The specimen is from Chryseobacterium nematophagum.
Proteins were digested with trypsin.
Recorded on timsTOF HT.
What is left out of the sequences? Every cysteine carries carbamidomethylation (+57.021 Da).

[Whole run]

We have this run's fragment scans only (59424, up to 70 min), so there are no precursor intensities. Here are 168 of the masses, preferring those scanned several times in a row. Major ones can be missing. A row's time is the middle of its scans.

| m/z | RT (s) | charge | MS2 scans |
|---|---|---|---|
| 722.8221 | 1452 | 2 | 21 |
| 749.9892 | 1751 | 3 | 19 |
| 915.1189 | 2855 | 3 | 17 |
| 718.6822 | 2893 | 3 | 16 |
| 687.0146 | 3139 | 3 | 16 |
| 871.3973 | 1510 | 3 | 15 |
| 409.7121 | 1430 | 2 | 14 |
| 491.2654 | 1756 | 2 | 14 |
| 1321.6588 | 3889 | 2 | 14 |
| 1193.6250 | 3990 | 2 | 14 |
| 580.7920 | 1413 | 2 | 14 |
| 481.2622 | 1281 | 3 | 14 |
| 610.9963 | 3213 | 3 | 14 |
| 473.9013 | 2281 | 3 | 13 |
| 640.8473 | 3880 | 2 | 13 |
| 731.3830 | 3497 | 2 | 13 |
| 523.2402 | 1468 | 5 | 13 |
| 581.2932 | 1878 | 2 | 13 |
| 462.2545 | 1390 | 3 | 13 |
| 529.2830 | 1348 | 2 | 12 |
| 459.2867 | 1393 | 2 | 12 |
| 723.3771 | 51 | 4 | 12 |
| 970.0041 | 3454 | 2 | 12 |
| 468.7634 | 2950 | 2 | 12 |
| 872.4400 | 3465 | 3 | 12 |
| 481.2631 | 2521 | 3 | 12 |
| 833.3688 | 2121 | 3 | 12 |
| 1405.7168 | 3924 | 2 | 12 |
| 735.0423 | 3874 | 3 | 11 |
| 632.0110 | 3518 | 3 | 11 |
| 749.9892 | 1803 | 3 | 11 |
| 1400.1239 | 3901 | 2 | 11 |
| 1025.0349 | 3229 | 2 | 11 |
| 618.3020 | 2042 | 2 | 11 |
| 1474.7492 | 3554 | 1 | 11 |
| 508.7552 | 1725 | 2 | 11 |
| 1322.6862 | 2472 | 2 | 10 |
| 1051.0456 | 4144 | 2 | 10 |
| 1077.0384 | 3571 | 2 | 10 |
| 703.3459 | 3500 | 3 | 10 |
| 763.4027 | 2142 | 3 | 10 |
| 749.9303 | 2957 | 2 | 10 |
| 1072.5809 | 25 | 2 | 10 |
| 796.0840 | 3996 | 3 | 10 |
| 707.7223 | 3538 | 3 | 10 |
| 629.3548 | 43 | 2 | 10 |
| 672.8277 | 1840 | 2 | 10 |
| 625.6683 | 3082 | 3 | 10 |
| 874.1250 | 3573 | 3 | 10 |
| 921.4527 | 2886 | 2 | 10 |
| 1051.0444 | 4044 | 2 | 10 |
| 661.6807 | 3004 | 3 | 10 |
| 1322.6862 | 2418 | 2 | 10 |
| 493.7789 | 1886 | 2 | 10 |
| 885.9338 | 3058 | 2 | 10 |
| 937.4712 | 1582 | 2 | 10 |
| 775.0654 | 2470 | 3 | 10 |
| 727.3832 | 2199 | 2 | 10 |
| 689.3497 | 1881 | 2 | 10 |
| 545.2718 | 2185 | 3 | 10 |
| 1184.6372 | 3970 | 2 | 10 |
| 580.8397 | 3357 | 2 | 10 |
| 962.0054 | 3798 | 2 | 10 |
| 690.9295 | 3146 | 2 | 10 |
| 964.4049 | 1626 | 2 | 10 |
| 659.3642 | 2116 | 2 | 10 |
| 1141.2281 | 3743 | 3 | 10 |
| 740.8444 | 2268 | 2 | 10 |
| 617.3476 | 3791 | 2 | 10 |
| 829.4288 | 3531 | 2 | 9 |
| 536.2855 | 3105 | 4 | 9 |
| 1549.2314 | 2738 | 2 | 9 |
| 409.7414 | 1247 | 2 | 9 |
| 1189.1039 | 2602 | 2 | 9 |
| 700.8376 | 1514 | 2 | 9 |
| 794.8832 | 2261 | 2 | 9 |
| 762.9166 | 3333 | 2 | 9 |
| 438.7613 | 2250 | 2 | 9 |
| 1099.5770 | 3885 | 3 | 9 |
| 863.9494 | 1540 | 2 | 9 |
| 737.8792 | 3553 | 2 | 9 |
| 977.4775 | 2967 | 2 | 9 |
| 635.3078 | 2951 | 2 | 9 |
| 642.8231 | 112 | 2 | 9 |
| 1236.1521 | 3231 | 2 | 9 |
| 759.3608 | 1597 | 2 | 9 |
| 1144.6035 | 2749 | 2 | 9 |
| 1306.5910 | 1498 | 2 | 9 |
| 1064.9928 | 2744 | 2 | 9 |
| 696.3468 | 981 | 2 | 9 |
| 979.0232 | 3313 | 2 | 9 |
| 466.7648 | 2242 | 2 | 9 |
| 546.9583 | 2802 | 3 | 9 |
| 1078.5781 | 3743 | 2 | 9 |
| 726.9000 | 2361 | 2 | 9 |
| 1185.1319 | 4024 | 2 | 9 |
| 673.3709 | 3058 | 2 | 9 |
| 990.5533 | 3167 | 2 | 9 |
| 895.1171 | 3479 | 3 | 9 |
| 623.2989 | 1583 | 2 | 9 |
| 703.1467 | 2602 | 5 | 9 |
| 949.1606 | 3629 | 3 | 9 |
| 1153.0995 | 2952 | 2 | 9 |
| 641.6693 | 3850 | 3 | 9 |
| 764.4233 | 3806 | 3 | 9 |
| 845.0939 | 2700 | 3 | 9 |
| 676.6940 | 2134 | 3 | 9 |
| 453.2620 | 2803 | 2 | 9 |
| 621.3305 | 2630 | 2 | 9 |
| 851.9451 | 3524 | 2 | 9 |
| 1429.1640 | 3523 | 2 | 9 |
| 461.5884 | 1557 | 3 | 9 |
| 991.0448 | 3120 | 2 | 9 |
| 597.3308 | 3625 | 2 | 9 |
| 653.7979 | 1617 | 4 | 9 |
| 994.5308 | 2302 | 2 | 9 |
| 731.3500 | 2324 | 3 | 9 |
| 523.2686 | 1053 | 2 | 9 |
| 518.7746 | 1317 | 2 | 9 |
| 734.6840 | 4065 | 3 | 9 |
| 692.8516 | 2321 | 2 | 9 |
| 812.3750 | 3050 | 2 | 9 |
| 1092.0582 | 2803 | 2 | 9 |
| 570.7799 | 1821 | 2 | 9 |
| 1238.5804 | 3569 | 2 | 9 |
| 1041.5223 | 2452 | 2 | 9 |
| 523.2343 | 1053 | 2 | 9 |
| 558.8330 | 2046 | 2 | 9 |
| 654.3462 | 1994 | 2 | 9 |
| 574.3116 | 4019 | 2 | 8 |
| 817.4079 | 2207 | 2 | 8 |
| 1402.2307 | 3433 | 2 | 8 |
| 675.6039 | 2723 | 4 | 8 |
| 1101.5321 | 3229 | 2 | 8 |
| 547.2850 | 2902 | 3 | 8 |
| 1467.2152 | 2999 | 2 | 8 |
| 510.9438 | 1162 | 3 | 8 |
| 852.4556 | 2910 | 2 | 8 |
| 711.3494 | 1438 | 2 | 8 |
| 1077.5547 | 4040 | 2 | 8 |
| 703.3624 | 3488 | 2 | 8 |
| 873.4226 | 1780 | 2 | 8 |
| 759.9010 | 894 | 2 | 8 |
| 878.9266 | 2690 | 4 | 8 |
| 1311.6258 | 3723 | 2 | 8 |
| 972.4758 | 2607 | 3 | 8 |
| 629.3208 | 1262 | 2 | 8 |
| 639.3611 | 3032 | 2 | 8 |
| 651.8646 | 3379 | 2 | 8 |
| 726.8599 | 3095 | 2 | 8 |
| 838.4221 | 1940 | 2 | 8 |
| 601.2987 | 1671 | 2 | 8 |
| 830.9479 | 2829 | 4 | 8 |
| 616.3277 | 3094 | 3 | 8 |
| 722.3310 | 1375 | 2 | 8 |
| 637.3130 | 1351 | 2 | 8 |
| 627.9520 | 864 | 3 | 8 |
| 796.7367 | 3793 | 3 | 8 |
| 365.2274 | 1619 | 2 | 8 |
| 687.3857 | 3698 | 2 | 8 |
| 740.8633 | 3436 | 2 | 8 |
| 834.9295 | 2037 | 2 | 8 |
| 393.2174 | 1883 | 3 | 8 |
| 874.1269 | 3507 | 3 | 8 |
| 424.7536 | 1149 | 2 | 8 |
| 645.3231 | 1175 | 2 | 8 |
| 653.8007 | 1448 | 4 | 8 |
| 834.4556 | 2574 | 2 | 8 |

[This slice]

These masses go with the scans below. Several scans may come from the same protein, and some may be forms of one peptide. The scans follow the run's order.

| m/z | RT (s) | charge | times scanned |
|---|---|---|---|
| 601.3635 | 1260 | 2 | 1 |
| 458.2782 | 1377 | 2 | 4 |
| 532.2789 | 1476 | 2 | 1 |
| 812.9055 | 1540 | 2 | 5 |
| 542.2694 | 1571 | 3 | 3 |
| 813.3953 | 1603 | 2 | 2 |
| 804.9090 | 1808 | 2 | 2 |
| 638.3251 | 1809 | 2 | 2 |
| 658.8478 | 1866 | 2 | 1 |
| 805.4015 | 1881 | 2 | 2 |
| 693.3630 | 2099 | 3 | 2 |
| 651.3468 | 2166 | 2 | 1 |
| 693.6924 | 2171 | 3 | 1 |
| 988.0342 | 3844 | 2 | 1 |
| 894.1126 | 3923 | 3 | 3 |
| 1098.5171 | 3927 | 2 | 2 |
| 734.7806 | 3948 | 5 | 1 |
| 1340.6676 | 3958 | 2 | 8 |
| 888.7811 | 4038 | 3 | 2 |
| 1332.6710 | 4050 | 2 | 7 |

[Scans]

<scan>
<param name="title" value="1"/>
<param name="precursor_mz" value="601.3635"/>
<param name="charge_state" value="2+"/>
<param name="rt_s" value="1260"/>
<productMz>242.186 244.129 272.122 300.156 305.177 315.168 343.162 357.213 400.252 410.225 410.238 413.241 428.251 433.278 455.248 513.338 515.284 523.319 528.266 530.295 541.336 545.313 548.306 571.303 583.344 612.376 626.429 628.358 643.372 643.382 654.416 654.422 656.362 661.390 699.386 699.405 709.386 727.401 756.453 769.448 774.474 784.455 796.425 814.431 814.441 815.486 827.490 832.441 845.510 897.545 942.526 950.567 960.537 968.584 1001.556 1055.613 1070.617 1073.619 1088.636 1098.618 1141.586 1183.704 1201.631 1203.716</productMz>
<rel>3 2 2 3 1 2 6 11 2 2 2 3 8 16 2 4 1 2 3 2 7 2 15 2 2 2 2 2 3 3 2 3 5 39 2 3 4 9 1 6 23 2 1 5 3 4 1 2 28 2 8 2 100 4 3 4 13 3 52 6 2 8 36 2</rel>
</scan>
What it could be:
* LKDAILDKASK, 99%
From: Trigger factor (D1631_06480, A0A3M7LB21)
Identified fragments:
960.54: y9
1088.64: y10
661.39: y6
845.51: y8
774.47: y7
433.28: y4
548.31: y5
1070.62: y10-H2O
357.21: b3
942.53: y9-H2O
428.25: b4
541.34: b5
769.45: b7
1055.61: b10
968.58: b9
513.34: a5
413.24: DAIL internal
643.38: y6-H2O
300.16: DAI internal
242.19: b2
897.55: b8
315.17: KDA internal
530.30: y5-H2O
244.13: KD internal
950.57: b9-H2O
410.24: b4-H2O
626.43: a6
654.42: b6
523.32: b5-H2O

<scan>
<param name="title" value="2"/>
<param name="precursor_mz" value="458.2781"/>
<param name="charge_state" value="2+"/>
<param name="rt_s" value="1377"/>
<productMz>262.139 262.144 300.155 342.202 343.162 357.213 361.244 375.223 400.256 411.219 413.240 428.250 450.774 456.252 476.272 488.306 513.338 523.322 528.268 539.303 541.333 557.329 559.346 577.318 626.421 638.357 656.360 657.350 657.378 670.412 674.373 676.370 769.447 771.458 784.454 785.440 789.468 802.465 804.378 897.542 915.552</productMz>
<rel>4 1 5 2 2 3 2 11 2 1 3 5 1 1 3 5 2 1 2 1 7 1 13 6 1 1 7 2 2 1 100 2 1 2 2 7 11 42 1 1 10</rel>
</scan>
Compared with scan 1, the neutral mass is about 286.17 Da lighter. Recurring here: scan 1's b3, b4, b5 and b7. Shifted by that mass: scan 1's y5 to 262.14 (y2 here), y6 to 375.22 (y3 here), y7 to 488.31 (y4 here), y8 to 559.35 (y5 here), y9 to 674.37 (y6 here).
What it could be:
* LKDAILDK, 98%
From: Trigger factor (D1631_06480, A0A3M7LB21)
Identified fragments:
674.37: y6
802.47: y7
559.35: y5
375.22: y3
915.55: parent
656.36: y6-H2O
541.33: b5
785.44: y7-NH3
300.16: DAI internal
488.31: y4
428.25: b4
262.14: y2
413.24: DAIL internal
357.21: b3
513.34: a5
784.45: y7-H2O
657.35: y6-NH3
342.20: ILD internal
400.26: a4
411.22: b4-NH3
769.45: b7
523.32: b5-H2O

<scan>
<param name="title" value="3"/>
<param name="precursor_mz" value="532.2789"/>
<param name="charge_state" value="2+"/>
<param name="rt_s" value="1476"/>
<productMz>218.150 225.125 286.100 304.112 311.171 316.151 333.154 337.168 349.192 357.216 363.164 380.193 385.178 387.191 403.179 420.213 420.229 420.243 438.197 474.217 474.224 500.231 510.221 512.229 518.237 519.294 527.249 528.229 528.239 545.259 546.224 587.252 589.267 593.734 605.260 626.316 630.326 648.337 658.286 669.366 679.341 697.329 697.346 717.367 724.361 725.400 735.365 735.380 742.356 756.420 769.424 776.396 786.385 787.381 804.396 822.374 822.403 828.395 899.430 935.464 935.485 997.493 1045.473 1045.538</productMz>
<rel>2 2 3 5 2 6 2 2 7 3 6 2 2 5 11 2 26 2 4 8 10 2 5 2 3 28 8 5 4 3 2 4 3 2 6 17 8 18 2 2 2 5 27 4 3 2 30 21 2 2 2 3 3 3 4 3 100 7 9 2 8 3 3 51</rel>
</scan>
What it could be:
* QISSEVAMAK, 99%
From: Trigger factor (D1631_06480, A0A3M7LB21)
Identified fragments:
822.40: y8
735.37: y7
519.29: y5
697.35: b7-H2O
420.23: y4
648.34: y6
626.32: b6-H2O
899.43: b9-H2O
527.25: b5-H2O
630.33: y6-H2O
935.49: y9
349.19: y3
828.40: b8-H2O
316.15: SEV internal
304.11: SSE internal
528.23: b5-NH3
804.40: y8-H2O
717.37: y7-H2O
545.26: b5
218.15: y2
311.17: b3-H2O
225.13: b2-NH3

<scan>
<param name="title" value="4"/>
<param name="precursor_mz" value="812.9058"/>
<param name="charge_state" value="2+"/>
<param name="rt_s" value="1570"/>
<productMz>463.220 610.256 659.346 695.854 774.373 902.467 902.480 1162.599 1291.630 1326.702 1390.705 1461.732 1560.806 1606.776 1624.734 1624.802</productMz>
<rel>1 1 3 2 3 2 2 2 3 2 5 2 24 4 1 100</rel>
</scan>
What it could be:
* YAVEM[+15.9949]LKDQEQVR, 99%
From: Trigger factor (D1631_06480, A0A3M7LB21)
Identified fragments:
1624.80: parent
1390.71: y11
774.37: y6
659.35: y5
1291.63: y10
1461.73: y12
695.85: y11^2
1162.60: y9
1326.70: y11-CH4SO
902.47: y7
610.26: b5
463.22: b4

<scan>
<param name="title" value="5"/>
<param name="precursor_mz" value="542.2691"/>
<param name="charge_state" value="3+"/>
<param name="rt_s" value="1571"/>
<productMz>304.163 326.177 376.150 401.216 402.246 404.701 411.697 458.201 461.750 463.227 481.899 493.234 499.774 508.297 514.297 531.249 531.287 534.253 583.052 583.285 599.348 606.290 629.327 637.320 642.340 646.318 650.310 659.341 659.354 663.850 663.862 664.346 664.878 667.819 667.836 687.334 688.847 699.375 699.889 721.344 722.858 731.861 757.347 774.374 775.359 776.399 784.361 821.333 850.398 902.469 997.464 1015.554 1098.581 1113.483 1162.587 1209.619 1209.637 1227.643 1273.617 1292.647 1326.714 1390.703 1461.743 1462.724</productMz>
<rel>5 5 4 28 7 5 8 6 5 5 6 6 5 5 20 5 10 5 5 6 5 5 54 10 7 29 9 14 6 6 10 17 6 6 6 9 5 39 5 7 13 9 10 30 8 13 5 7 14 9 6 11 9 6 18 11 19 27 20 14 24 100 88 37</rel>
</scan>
Same neutral mass as scan 4, in a different charge state and at about the same time. Shared peaks include that scan's y5, y6, y7, y9, y11 and y12.
What it could be:
* YAVEM[+15.9949]LKDQEQVR, 99%
From: Trigger factor (D1631_06480, A0A3M7LB21)
Identified fragments:
1390.70: y11
1461.74: y12
774.37: y6
646.32: y10^2
1273.62: y10-H2O
1162.59: y9
659.34: y5
722.86: y12-NH3^2
1015.55: y8
637.32: y10-H2O^2
757.35: y6-NH3
531.29: y4
902.47: y7
687.33: y11-NH3^2
402.25: y3

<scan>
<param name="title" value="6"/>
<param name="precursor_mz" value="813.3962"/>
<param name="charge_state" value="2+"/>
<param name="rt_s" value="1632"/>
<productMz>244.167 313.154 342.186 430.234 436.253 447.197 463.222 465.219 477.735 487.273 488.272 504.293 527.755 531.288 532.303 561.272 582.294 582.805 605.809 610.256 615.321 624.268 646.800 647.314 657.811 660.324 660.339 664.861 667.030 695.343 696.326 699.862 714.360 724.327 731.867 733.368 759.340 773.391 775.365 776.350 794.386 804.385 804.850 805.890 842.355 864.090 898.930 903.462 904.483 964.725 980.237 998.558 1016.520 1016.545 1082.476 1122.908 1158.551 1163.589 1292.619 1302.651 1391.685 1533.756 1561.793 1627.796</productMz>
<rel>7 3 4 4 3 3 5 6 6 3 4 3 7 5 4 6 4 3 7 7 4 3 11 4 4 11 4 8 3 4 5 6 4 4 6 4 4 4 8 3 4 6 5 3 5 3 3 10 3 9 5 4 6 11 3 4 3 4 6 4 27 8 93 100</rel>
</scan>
Compared with scan 4, the neutral mass is about 0.98 Da heavier. The peaks in common include that scan's b4 and b5. Moved by the same mass: scan 4's y5 to 660.32, y6 to 775.37, y7 to 903.46, y9 to 1163.59, y10 to 1292.62.
What it could be:
* YAVEM[+15.9949]LKDQ[+0.9840]EQVR, 90%
* YAVEM[+15.9949]LKDQEQ[+0.9840]VR, 5%
The peaks do not settle the modification site.
From: Trigger factor (D1631_06480, A0A3M7LB21)
Identified fragments under the best match:
1391.69: y11
646.80: y10^2
660.32: y5
1016.55: y8
903.46: y7
775.37: y6
610.26: b5
1292.62: y10
804.39: parent-H2O^2
731.87: y12^2
463.22: b4
531.29: y4
582.29: y9^2
1163.59: y9

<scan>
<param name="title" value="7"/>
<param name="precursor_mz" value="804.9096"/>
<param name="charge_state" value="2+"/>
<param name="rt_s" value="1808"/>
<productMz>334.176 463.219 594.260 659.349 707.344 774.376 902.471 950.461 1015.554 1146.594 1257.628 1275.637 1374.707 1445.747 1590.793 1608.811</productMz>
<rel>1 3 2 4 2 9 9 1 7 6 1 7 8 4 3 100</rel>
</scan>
Relative to scan 5, the neutral mass is about 15.98 Da lighter. The peaks in common include that scan's y5, y6, y7 and y8. Moved by the same mass: scan 5's y9 to 1146.59, y11 to 1374.71, y12 to 1445.75.
What it could be:
* YAVEMLKDQEQVR, 99%
From: Trigger factor (D1631_06480, A0A3M7LB21)
Identified fragments:
1608.81: parent
902.47: y7
774.38: y6
1374.71: y11
1275.64: y10
1015.55: y8
1146.59: y9
659.35: y5
1445.75: y12
463.22: b4
594.26: b5
707.34: b6
1257.63: y10-H2O
950.46: b8
334.18: b3

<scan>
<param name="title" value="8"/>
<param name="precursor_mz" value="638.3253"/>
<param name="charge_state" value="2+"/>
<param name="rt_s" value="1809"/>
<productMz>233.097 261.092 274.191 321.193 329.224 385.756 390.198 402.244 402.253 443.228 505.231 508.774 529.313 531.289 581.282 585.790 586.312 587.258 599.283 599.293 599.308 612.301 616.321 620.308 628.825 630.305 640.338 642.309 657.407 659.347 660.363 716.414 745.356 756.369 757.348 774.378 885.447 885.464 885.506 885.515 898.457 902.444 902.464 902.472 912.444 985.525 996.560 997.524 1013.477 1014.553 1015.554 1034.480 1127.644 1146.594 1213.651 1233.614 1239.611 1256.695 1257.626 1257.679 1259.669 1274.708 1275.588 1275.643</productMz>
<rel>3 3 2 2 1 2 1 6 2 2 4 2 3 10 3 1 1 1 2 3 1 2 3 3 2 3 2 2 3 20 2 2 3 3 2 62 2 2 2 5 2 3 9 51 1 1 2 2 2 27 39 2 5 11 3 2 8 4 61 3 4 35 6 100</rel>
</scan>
Against scan 7, the neutral mass is about 333.17 Da lighter. Recurring here: scan 7's y5, y6, y7, y8 and y9. Shifted by that mass: that scan's b5 to 261.09 (b2 here).
What it could be:
* EMLKDQEQVR, 99%
From: Trigger factor (D1631_06480, A0A3M7LB21)
Identified fragments:
1275.64: parent
774.38: y6
902.47: y7
1015.55: y8
659.35: y5
1146.59: y9
531.29: y4
402.24: y3
233.10: a2
261.09: b2
745.36: b6
756.37: y6-H2O
599.28: b5-H2O
443.23: y7-NH3^2
885.45: y7-NH3
274.19: y2
757.35: y6-NH3

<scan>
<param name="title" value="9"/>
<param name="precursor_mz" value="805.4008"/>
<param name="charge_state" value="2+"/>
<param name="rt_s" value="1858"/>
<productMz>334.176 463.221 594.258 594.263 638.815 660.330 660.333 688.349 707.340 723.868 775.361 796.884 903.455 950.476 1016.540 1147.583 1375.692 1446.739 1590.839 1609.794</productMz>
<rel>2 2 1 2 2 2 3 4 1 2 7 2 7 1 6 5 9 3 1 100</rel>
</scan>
Against scan 7, this peptide measures about 0.98 Da heavier. Recurring here: that scan's b3, b4, b5, b6 and b8. Moved by the same mass: that scan's y5 to 660.33, y6 to 775.36, y7 to 903.46, y8 to 1016.54, y9 to 1147.58.
What it could be:
* YAVEMLKDQEQ[+0.9840]VR, 50%
* YAVEMLKDQ[+0.9840]EQVR, 45%
The peaks do not settle the modification site.
From: Trigger factor (D1631_06480, A0A3M7LB21)
Identified fragments under the best match:
1609.79: parent
1375.69: y11
903.46: y7
775.36: y6
1016.54: y8
1147.58: y9
688.35: y11^2
1446.74: y12
723.87: y12^2
463.22: b4
638.82: y10^2
660.33: y5
796.88: parent-NH3^2
334.18: b3
594.26: b5
707.34: b6
950.48: b8

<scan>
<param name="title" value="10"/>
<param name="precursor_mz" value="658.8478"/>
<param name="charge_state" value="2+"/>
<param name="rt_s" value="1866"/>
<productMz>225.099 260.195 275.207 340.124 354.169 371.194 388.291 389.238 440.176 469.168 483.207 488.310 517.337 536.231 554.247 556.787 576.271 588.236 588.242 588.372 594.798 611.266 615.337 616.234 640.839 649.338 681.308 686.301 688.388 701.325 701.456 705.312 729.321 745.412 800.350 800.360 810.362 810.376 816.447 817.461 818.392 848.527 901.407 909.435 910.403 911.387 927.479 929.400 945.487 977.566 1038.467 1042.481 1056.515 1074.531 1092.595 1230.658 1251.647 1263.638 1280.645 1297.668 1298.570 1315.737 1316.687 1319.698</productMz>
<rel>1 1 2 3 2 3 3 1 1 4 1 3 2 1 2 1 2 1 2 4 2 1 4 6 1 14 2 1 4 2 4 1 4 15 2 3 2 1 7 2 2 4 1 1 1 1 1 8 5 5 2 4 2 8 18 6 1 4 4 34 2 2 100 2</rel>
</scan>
What it could be:
* SHDEFLAELKK, 99%
From: Trigger factor (D1631_06480, A0A3M7LB21)
Identified fragments:
1316.69: parent
1092.60: y9
929.40: b8
616.23: b5
977.57: y8
729.32: b6
848.53: y7
469.17: b4
1042.48: b9
701.46: y6
588.37: y5
615.34: y10^2
800.36: b7
340.12: b3
388.29: y3
275.21: y2
517.34: y4
701.33: a6
588.24: a5
225.10: b2
911.39: b8-H2O
901.41: a8

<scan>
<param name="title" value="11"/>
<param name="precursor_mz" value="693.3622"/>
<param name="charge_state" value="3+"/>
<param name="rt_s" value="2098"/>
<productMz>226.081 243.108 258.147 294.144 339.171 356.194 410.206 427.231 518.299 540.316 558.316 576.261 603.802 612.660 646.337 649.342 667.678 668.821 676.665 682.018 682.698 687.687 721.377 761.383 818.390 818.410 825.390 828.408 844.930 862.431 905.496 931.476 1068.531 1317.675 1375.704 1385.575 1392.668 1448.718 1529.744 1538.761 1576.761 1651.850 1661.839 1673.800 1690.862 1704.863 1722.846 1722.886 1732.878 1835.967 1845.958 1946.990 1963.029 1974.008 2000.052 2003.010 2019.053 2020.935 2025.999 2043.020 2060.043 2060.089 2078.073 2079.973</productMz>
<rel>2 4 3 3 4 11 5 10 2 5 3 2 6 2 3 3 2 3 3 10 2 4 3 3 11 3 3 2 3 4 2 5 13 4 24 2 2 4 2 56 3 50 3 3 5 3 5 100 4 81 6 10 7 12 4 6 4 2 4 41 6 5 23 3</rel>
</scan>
What it could be:
* NQLAIYGIHHLGDEEIQK, 99%
From: Trigger factor (D1631_06480, A0A3M7LB21)
Identified fragments:
1722.89: y15
1835.97: y16
1538.76: y13
1651.85: y14
1375.70: y12
2078.07: parent
1068.53: y9
818.39: y7
356.19: b3
427.23: b4
1946.99: y17-NH3
931.48: y8
410.21: b4-NH3
540.32: b5
339.17: b3-NH3
687.69: parent-NH3^3
243.11: b2
1673.80: b15-NH3
1704.86: y15-H2O
258.15: y2-NH3
646.34: y5
612.66: y16^3
226.08: b2-NH3

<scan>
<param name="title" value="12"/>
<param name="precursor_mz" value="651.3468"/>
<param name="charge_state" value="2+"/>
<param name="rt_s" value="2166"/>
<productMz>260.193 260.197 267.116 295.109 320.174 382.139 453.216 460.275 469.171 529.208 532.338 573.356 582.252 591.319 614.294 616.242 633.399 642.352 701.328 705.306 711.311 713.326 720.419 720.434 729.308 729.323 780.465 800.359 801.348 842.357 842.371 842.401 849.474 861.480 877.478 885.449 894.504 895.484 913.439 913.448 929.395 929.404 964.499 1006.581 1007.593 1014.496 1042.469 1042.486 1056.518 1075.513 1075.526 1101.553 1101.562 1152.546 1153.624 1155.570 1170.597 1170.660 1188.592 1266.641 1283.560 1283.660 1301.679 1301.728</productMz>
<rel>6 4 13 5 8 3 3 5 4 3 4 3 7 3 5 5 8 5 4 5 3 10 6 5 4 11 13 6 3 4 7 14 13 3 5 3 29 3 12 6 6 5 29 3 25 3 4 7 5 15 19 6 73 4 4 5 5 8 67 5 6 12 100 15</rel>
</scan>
What it could be:
* ISHDEFLAELK, 99%
From: Trigger factor (D1631_06480, A0A3M7LB21)
Identified fragments:
1301.68: parent
1188.59: y10
964.50: y8
842.40: b7
849.47: y7
913.44: b8
729.32: b6
320.17: b3-H2O
582.25: b5
1042.49: b9
1101.55: y9
1170.60: y10-H2O
720.43: y6
460.28: y4
1155.57: b10
469.17: SHDE internal
260.20: y2
701.33: a6
885.45: a8
711.31: b6-H2O
573.36: y5
1014.50: a9
453.22: b4

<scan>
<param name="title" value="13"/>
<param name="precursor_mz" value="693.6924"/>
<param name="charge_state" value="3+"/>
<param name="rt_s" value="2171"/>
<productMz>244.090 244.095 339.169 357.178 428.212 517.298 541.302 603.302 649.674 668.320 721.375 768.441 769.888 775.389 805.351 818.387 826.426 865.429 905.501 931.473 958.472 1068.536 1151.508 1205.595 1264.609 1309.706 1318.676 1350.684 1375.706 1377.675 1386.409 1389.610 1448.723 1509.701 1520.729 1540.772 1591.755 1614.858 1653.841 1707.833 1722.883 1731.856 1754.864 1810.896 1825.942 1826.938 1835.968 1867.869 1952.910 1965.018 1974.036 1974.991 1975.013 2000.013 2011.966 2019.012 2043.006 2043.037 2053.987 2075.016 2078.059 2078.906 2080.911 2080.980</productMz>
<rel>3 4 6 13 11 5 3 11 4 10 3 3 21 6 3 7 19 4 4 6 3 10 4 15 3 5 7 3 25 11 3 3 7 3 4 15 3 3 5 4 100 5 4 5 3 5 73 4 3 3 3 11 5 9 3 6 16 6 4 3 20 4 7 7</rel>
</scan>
Compared with scan 11, this peptide measures about 0.99 Da heavier. Shared peaks include that scan's y7, y8, y9, y12, y15 and y16. Moved by the same mass: that scan's b2 to 244.10, b3 to 357.18, b4 to 428.21, b5 to 541.30.
What it could be:
* NQ[+0.9840]LAIYGIHHLGDEEIQK, 60%
* N[+0.9840]QLAIYGIHHLGDEEIQK, 40%
The peaks do not settle the modification site.
From: Trigger factor (D1631_06480, A0A3M7LB21)
Identified fragments under the best match:
1722.88: y15
1835.97: y16
1375.71: y12
769.89: y13^2
826.43: y14^2
1205.60: y10
357.18: b3
603.30: y10^2
428.21: b4
1068.54: y9
1318.68: b12
818.39: y7
339.17: b3-H2O
931.47: y8
517.30: y4
1520.73: y13-H2O
244.10: b2
1965.02: y17
541.30: b5
958.47: b17-NH3^2

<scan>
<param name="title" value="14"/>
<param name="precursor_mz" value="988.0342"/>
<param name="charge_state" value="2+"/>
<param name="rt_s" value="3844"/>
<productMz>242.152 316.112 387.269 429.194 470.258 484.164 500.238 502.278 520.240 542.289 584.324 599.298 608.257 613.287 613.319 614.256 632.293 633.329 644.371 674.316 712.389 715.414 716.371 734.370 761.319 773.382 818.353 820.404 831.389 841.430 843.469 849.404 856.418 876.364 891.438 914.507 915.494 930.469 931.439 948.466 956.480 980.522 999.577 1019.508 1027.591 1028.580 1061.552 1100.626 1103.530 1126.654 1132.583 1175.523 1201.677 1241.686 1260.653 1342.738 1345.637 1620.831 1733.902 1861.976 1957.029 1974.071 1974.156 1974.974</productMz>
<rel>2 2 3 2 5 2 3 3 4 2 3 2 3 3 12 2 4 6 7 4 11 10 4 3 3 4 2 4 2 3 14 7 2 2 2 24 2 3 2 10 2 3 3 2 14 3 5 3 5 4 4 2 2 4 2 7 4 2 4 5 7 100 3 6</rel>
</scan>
What it could be:
* IQLDYTDVLAQAEQLVR, 99%
From: Trigger factor (D1631_06480, A0A3M7LB21)
Identified fragments:
914.51: y8
1027.59: y9
843.47: y7
948.47: b8
715.41: y6
1342.74: y12
849.40: b7
644.37: y5
633.33: b5
470.26: b4
1861.98: y16
1061.55: b9
1241.69: y11
1126.65: y10
1132.58: b10
520.24: QLDY internal
716.37: b6-H2O
1733.90: y15
930.47: b8-H2O
387.27: y3
734.37: b6
931.44: b8-NH3
1620.83: y14
242.15: b2
1260.65: b11
831.39: b7-H2O

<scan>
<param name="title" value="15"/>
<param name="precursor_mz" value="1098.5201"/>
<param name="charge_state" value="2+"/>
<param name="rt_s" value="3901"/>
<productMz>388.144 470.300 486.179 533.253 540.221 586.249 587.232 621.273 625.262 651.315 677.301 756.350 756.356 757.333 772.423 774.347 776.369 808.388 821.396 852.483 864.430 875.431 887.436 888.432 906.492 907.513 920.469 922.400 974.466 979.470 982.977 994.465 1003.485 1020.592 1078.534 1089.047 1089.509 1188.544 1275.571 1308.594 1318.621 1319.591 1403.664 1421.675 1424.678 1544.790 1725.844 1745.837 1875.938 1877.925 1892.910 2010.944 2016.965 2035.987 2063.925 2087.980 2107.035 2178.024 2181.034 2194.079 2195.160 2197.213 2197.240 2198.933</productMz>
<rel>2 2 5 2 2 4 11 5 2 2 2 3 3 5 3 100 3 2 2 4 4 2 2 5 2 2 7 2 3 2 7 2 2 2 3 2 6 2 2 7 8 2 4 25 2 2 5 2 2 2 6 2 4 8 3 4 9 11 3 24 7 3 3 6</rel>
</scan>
What it could be: no reliable match

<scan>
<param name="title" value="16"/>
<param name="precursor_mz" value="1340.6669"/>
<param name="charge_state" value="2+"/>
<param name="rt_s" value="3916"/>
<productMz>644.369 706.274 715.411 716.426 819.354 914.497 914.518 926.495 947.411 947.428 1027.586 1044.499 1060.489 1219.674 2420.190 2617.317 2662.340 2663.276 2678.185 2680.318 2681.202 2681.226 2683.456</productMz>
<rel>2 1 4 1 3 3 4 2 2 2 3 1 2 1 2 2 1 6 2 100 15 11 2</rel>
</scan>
Compared with scan 14, the neutral mass is about 705.27 Da heavier. Shared peaks include scan 14's y5, y6, y8 and y9. Moved by the same mass: scan 14's b2 to 947.41 (b8 here).
What it could be:
* LM[+15.9949]TDNDIQLDYTDVLAQAEQLVR, 90%
From: Trigger factor (D1631_06480, A0A3M7LB21)
Identified fragments:
2680.32: parent
715.41: y6
819.35: b7
914.50: y8
1027.59: y9
644.37: y5
947.41: b8
2420.19: y21
1060.49: b9
706.27: b6

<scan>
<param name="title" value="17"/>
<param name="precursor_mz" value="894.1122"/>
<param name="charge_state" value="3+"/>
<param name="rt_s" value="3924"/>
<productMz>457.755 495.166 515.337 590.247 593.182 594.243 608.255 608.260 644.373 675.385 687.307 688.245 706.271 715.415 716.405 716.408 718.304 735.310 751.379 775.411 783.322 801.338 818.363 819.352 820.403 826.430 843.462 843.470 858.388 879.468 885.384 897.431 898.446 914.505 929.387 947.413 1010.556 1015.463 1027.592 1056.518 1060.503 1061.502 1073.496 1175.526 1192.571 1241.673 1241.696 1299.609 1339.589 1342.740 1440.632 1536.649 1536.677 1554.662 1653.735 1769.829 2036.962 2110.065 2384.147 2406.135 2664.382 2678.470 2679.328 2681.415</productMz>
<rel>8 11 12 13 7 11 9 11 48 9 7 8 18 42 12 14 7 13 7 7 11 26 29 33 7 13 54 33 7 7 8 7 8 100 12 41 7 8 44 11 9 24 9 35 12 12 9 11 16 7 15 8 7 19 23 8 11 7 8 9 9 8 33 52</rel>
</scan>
Same neutral mass as scan 16, at another charge and at about the same time. The peaks in common include scan 16's b6, b7, b8, b9, y5, y6, y8 and y9.
What it could be:
* LM[+15.9949]TDNDIQLDYTDVLAQAEQLVR, 99%
From: Trigger factor (D1631_06480, A0A3M7LB21)
Identified fragments:
914.51: y8
644.37: y5
1027.59: y9
715.42: y6
947.41: b8
1175.53: b10
843.47: y7
819.35: b7
801.34: b7-H2O
1653.74: b14
1554.66: b13
706.27: b6
826.43: y7-NH3
515.34: y4
2036.96: b18
1241.70: y11
1060.50: b9
1536.65: b13-H2O
457.76: y8^2
1010.56: y9-NH3
1342.74: y12

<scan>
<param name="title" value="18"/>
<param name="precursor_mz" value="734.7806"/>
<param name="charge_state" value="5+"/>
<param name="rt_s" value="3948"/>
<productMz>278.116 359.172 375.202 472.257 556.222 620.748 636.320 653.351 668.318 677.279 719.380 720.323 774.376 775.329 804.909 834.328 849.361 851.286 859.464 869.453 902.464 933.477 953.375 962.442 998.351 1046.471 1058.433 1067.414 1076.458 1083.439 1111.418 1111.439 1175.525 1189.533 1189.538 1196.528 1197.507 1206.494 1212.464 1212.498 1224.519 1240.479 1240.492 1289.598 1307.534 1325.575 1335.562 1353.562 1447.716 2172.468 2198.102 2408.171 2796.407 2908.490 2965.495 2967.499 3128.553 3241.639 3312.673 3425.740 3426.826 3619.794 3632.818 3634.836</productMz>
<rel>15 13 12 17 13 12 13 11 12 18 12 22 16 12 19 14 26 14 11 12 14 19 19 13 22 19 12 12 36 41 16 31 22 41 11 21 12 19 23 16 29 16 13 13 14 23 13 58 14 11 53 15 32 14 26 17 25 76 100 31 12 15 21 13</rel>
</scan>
What it could be:
* NQLAIYGIHHLGDEEIQKYAVEMLKDQEQVR with an M+2 precursor, 65%
* NQLAIYGIHHLGDEEIQ[+0.9840]KYAVEMLKDQEQVR with an M+1 precursor, 5%
* N[+0.9840]QLAIYGIHHLGDEEIQKYAVEMLKDQEQVR with an M+1 precursor, 5%
The 1 Da shift has two readings: isotope or deamidation.
From: Trigger factor (D1631_06480, A0A3M7LB21), if the peptide is right
Identified fragments under the best match:
3312.67: y28
3241.64: y27
3425.74: y29
2965.50: y25
3128.55: y26
804.91: y13^2
774.38: y6
2408.17: y20
2908.49: y24
902.46: y7

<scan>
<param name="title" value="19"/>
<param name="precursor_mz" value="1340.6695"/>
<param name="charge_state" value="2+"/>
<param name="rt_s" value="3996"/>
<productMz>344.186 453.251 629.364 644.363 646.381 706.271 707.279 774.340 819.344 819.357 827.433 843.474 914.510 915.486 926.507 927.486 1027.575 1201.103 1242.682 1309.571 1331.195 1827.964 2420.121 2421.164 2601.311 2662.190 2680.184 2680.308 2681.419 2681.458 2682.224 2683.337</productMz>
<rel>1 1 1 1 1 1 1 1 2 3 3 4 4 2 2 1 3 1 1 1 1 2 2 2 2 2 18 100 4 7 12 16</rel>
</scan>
The same precursor as scan 16. Shared peaks include scan 16's b6, b7, y5, y8 and y9.
What it could be:
* LM[+15.9949]TDNDIQLDYTDVLAQAEQLVR, 90%
From: Trigger factor (D1631_06480, A0A3M7LB21)
Identified fragments:
2680.31: parent
914.51: y8
843.47: y7
819.36: b7
1027.58: y9
644.36: y5
706.27: b6

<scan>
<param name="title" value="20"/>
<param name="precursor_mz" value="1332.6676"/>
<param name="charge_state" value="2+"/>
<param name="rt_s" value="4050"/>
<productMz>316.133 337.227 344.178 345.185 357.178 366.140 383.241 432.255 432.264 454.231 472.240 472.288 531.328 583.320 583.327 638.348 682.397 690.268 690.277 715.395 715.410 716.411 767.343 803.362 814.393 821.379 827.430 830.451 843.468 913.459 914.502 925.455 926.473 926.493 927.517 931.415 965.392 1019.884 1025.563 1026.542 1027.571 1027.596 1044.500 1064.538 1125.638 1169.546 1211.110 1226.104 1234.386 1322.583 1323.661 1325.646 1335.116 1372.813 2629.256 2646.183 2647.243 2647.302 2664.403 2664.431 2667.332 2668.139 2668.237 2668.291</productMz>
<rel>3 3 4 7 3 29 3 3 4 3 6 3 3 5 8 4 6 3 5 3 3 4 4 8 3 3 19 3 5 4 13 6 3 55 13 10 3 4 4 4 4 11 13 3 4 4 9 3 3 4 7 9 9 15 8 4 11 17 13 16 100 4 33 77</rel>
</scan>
Against scan 17, the neutral mass is about 15.99 Da lighter. Shared peaks include that scan's y6, y7, y8 and y9. Moved by the same mass: that scan's b6 to 690.28, b7 to 803.36, b8 to 931.42, b9 to 1044.50.
What it could be:
* LMTDNDIQLDYTDVLAQAEQLVR, 90%
From: Trigger factor (D1631_06480, A0A3M7LB21)
Identified fragments:
1044.50: b9
914.50: y8
1027.60: y9
931.42: b8
803.36: b7
1323.66: parent-H2O^2
690.28: b6
843.47: y7
1322.58: b11
715.41: y6

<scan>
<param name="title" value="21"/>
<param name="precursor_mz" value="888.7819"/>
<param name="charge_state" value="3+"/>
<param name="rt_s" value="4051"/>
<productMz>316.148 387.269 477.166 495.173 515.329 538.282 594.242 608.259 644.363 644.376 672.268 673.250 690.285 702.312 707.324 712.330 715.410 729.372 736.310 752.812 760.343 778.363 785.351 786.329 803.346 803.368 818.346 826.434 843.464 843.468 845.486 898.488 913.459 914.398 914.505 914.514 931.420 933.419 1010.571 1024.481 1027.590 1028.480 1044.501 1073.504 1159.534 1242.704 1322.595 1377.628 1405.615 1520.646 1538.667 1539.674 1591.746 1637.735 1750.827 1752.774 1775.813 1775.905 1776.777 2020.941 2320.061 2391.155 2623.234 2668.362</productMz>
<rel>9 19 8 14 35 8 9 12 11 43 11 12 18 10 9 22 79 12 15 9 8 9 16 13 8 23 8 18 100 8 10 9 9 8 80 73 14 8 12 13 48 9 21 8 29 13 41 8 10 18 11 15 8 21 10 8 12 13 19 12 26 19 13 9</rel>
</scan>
Same neutral mass as scan 20, at another charge and at about the same time. The peaks in common include that scan's b7, b8, b9, b11, y6, y7, y8 and y9.
What it could be:
* LMTDNDIQLDYTDVLAQAEQLVR, 99%
From: Trigger factor (D1631_06480, A0A3M7LB21)
Identified fragments:
914.51: y8
715.41: y6
1027.59: y9
644.38: y5
1322.60: b11
515.33: y4
1159.53: b10
803.37: b7
1637.74: b14
1044.50: b9
387.27: y3
2391.16: b21
1520.65: b13-H2O
826.43: y7-NH3
690.29: b6
785.35: b7-H2O
1539.67: b13+i
931.42: b8
495.17: DYTD internal
786.33: b7-NH3
673.25: b6-NH3
1010.57: y9-NH3
2020.94: b18
672.27: b6-H2O
1538.67: b13
1405.62: b12-H2O
1750.83: b15
316.15: TDV internal
914.40: b8-NH3
843.47: y7

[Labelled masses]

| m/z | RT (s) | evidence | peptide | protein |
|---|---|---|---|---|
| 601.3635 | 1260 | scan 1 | LKDAILDKASK | Trigger factor (A0A3M7LB21) |
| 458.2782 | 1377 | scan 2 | LKDAILDK | Trigger factor (A0A3M7LB21) |
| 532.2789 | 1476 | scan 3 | QISSEVAMAK | Trigger factor (A0A3M7LB21) |
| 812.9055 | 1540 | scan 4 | YAVEM[+15.9949]LKDQEQVR | Trigger factor (A0A3M7LB21) |
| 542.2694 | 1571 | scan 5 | YAVEM[+15.9949]LKDQEQVR | Trigger factor (A0A3M7LB21) |
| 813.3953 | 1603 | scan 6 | YAVEM[+15.9949]LKDQ[+0.9840]EQVR (site uncertain) | Trigger factor (A0A3M7LB21) |
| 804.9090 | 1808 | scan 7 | YAVEMLKDQEQVR | Trigger factor (A0A3M7LB21) |
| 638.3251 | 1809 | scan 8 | EMLKDQEQVR | Trigger factor (A0A3M7LB21) |
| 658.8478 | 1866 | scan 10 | SHDEFLAELKK | Trigger factor (A0A3M7LB21) |
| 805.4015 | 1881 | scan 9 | YAVEMLKDQEQ[+0.9840]VR (site uncertain) | Trigger factor (A0A3M7LB21) |
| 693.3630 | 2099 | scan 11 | NQLAIYGIHHLGDEEIQK | Trigger factor (A0A3M7LB21) |
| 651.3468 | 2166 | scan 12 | ISHDEFLAELK | Trigger factor (A0A3M7LB21) |
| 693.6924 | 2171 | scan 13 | NQ[+0.9840]LAIYGIHHLGDEEIQK (site uncertain) | Trigger factor (A0A3M7LB21) |
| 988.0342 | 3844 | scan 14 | IQLDYTDVLAQAEQLVR | Trigger factor (A0A3M7LB21) |
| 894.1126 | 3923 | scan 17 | LM[+15.9949]TDNDIQLDYTDVLAQAEQLVR | Trigger factor (A0A3M7LB21) |
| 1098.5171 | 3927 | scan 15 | unassigned | - |
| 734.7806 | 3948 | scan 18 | NQLAIYGIHHLGDEEIQKYAVEMLKDQEQVR with an M+2 precursor (uncertain) | Trigger factor (A0A3M7LB21), if the peptide is right |
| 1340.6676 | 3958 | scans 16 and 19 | LM[+15.9949]TDNDIQLDYTDVLAQAEQLVR | Trigger factor (A0A3M7LB21) |
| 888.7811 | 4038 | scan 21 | LMTDNDIQLDYTDVLAQAEQLVR | Trigger factor (A0A3M7LB21) |
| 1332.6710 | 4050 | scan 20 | LMTDNDIQLDYTDVLAQAEQLVR | Trigger factor (A0A3M7LB21) |

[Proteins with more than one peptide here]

- Scans 1, 2, 3, 4, 5, 6, 7, 8, 9, 10, 11, 12, 13, 14, 16, 17, 19, 20 and 21: 10 peptides of Trigger factor (D1631_06480, A0A3M7LB21). These scans cover residues 354-428 and 433-444 of its 444 residues. Scan 18 may belong here too.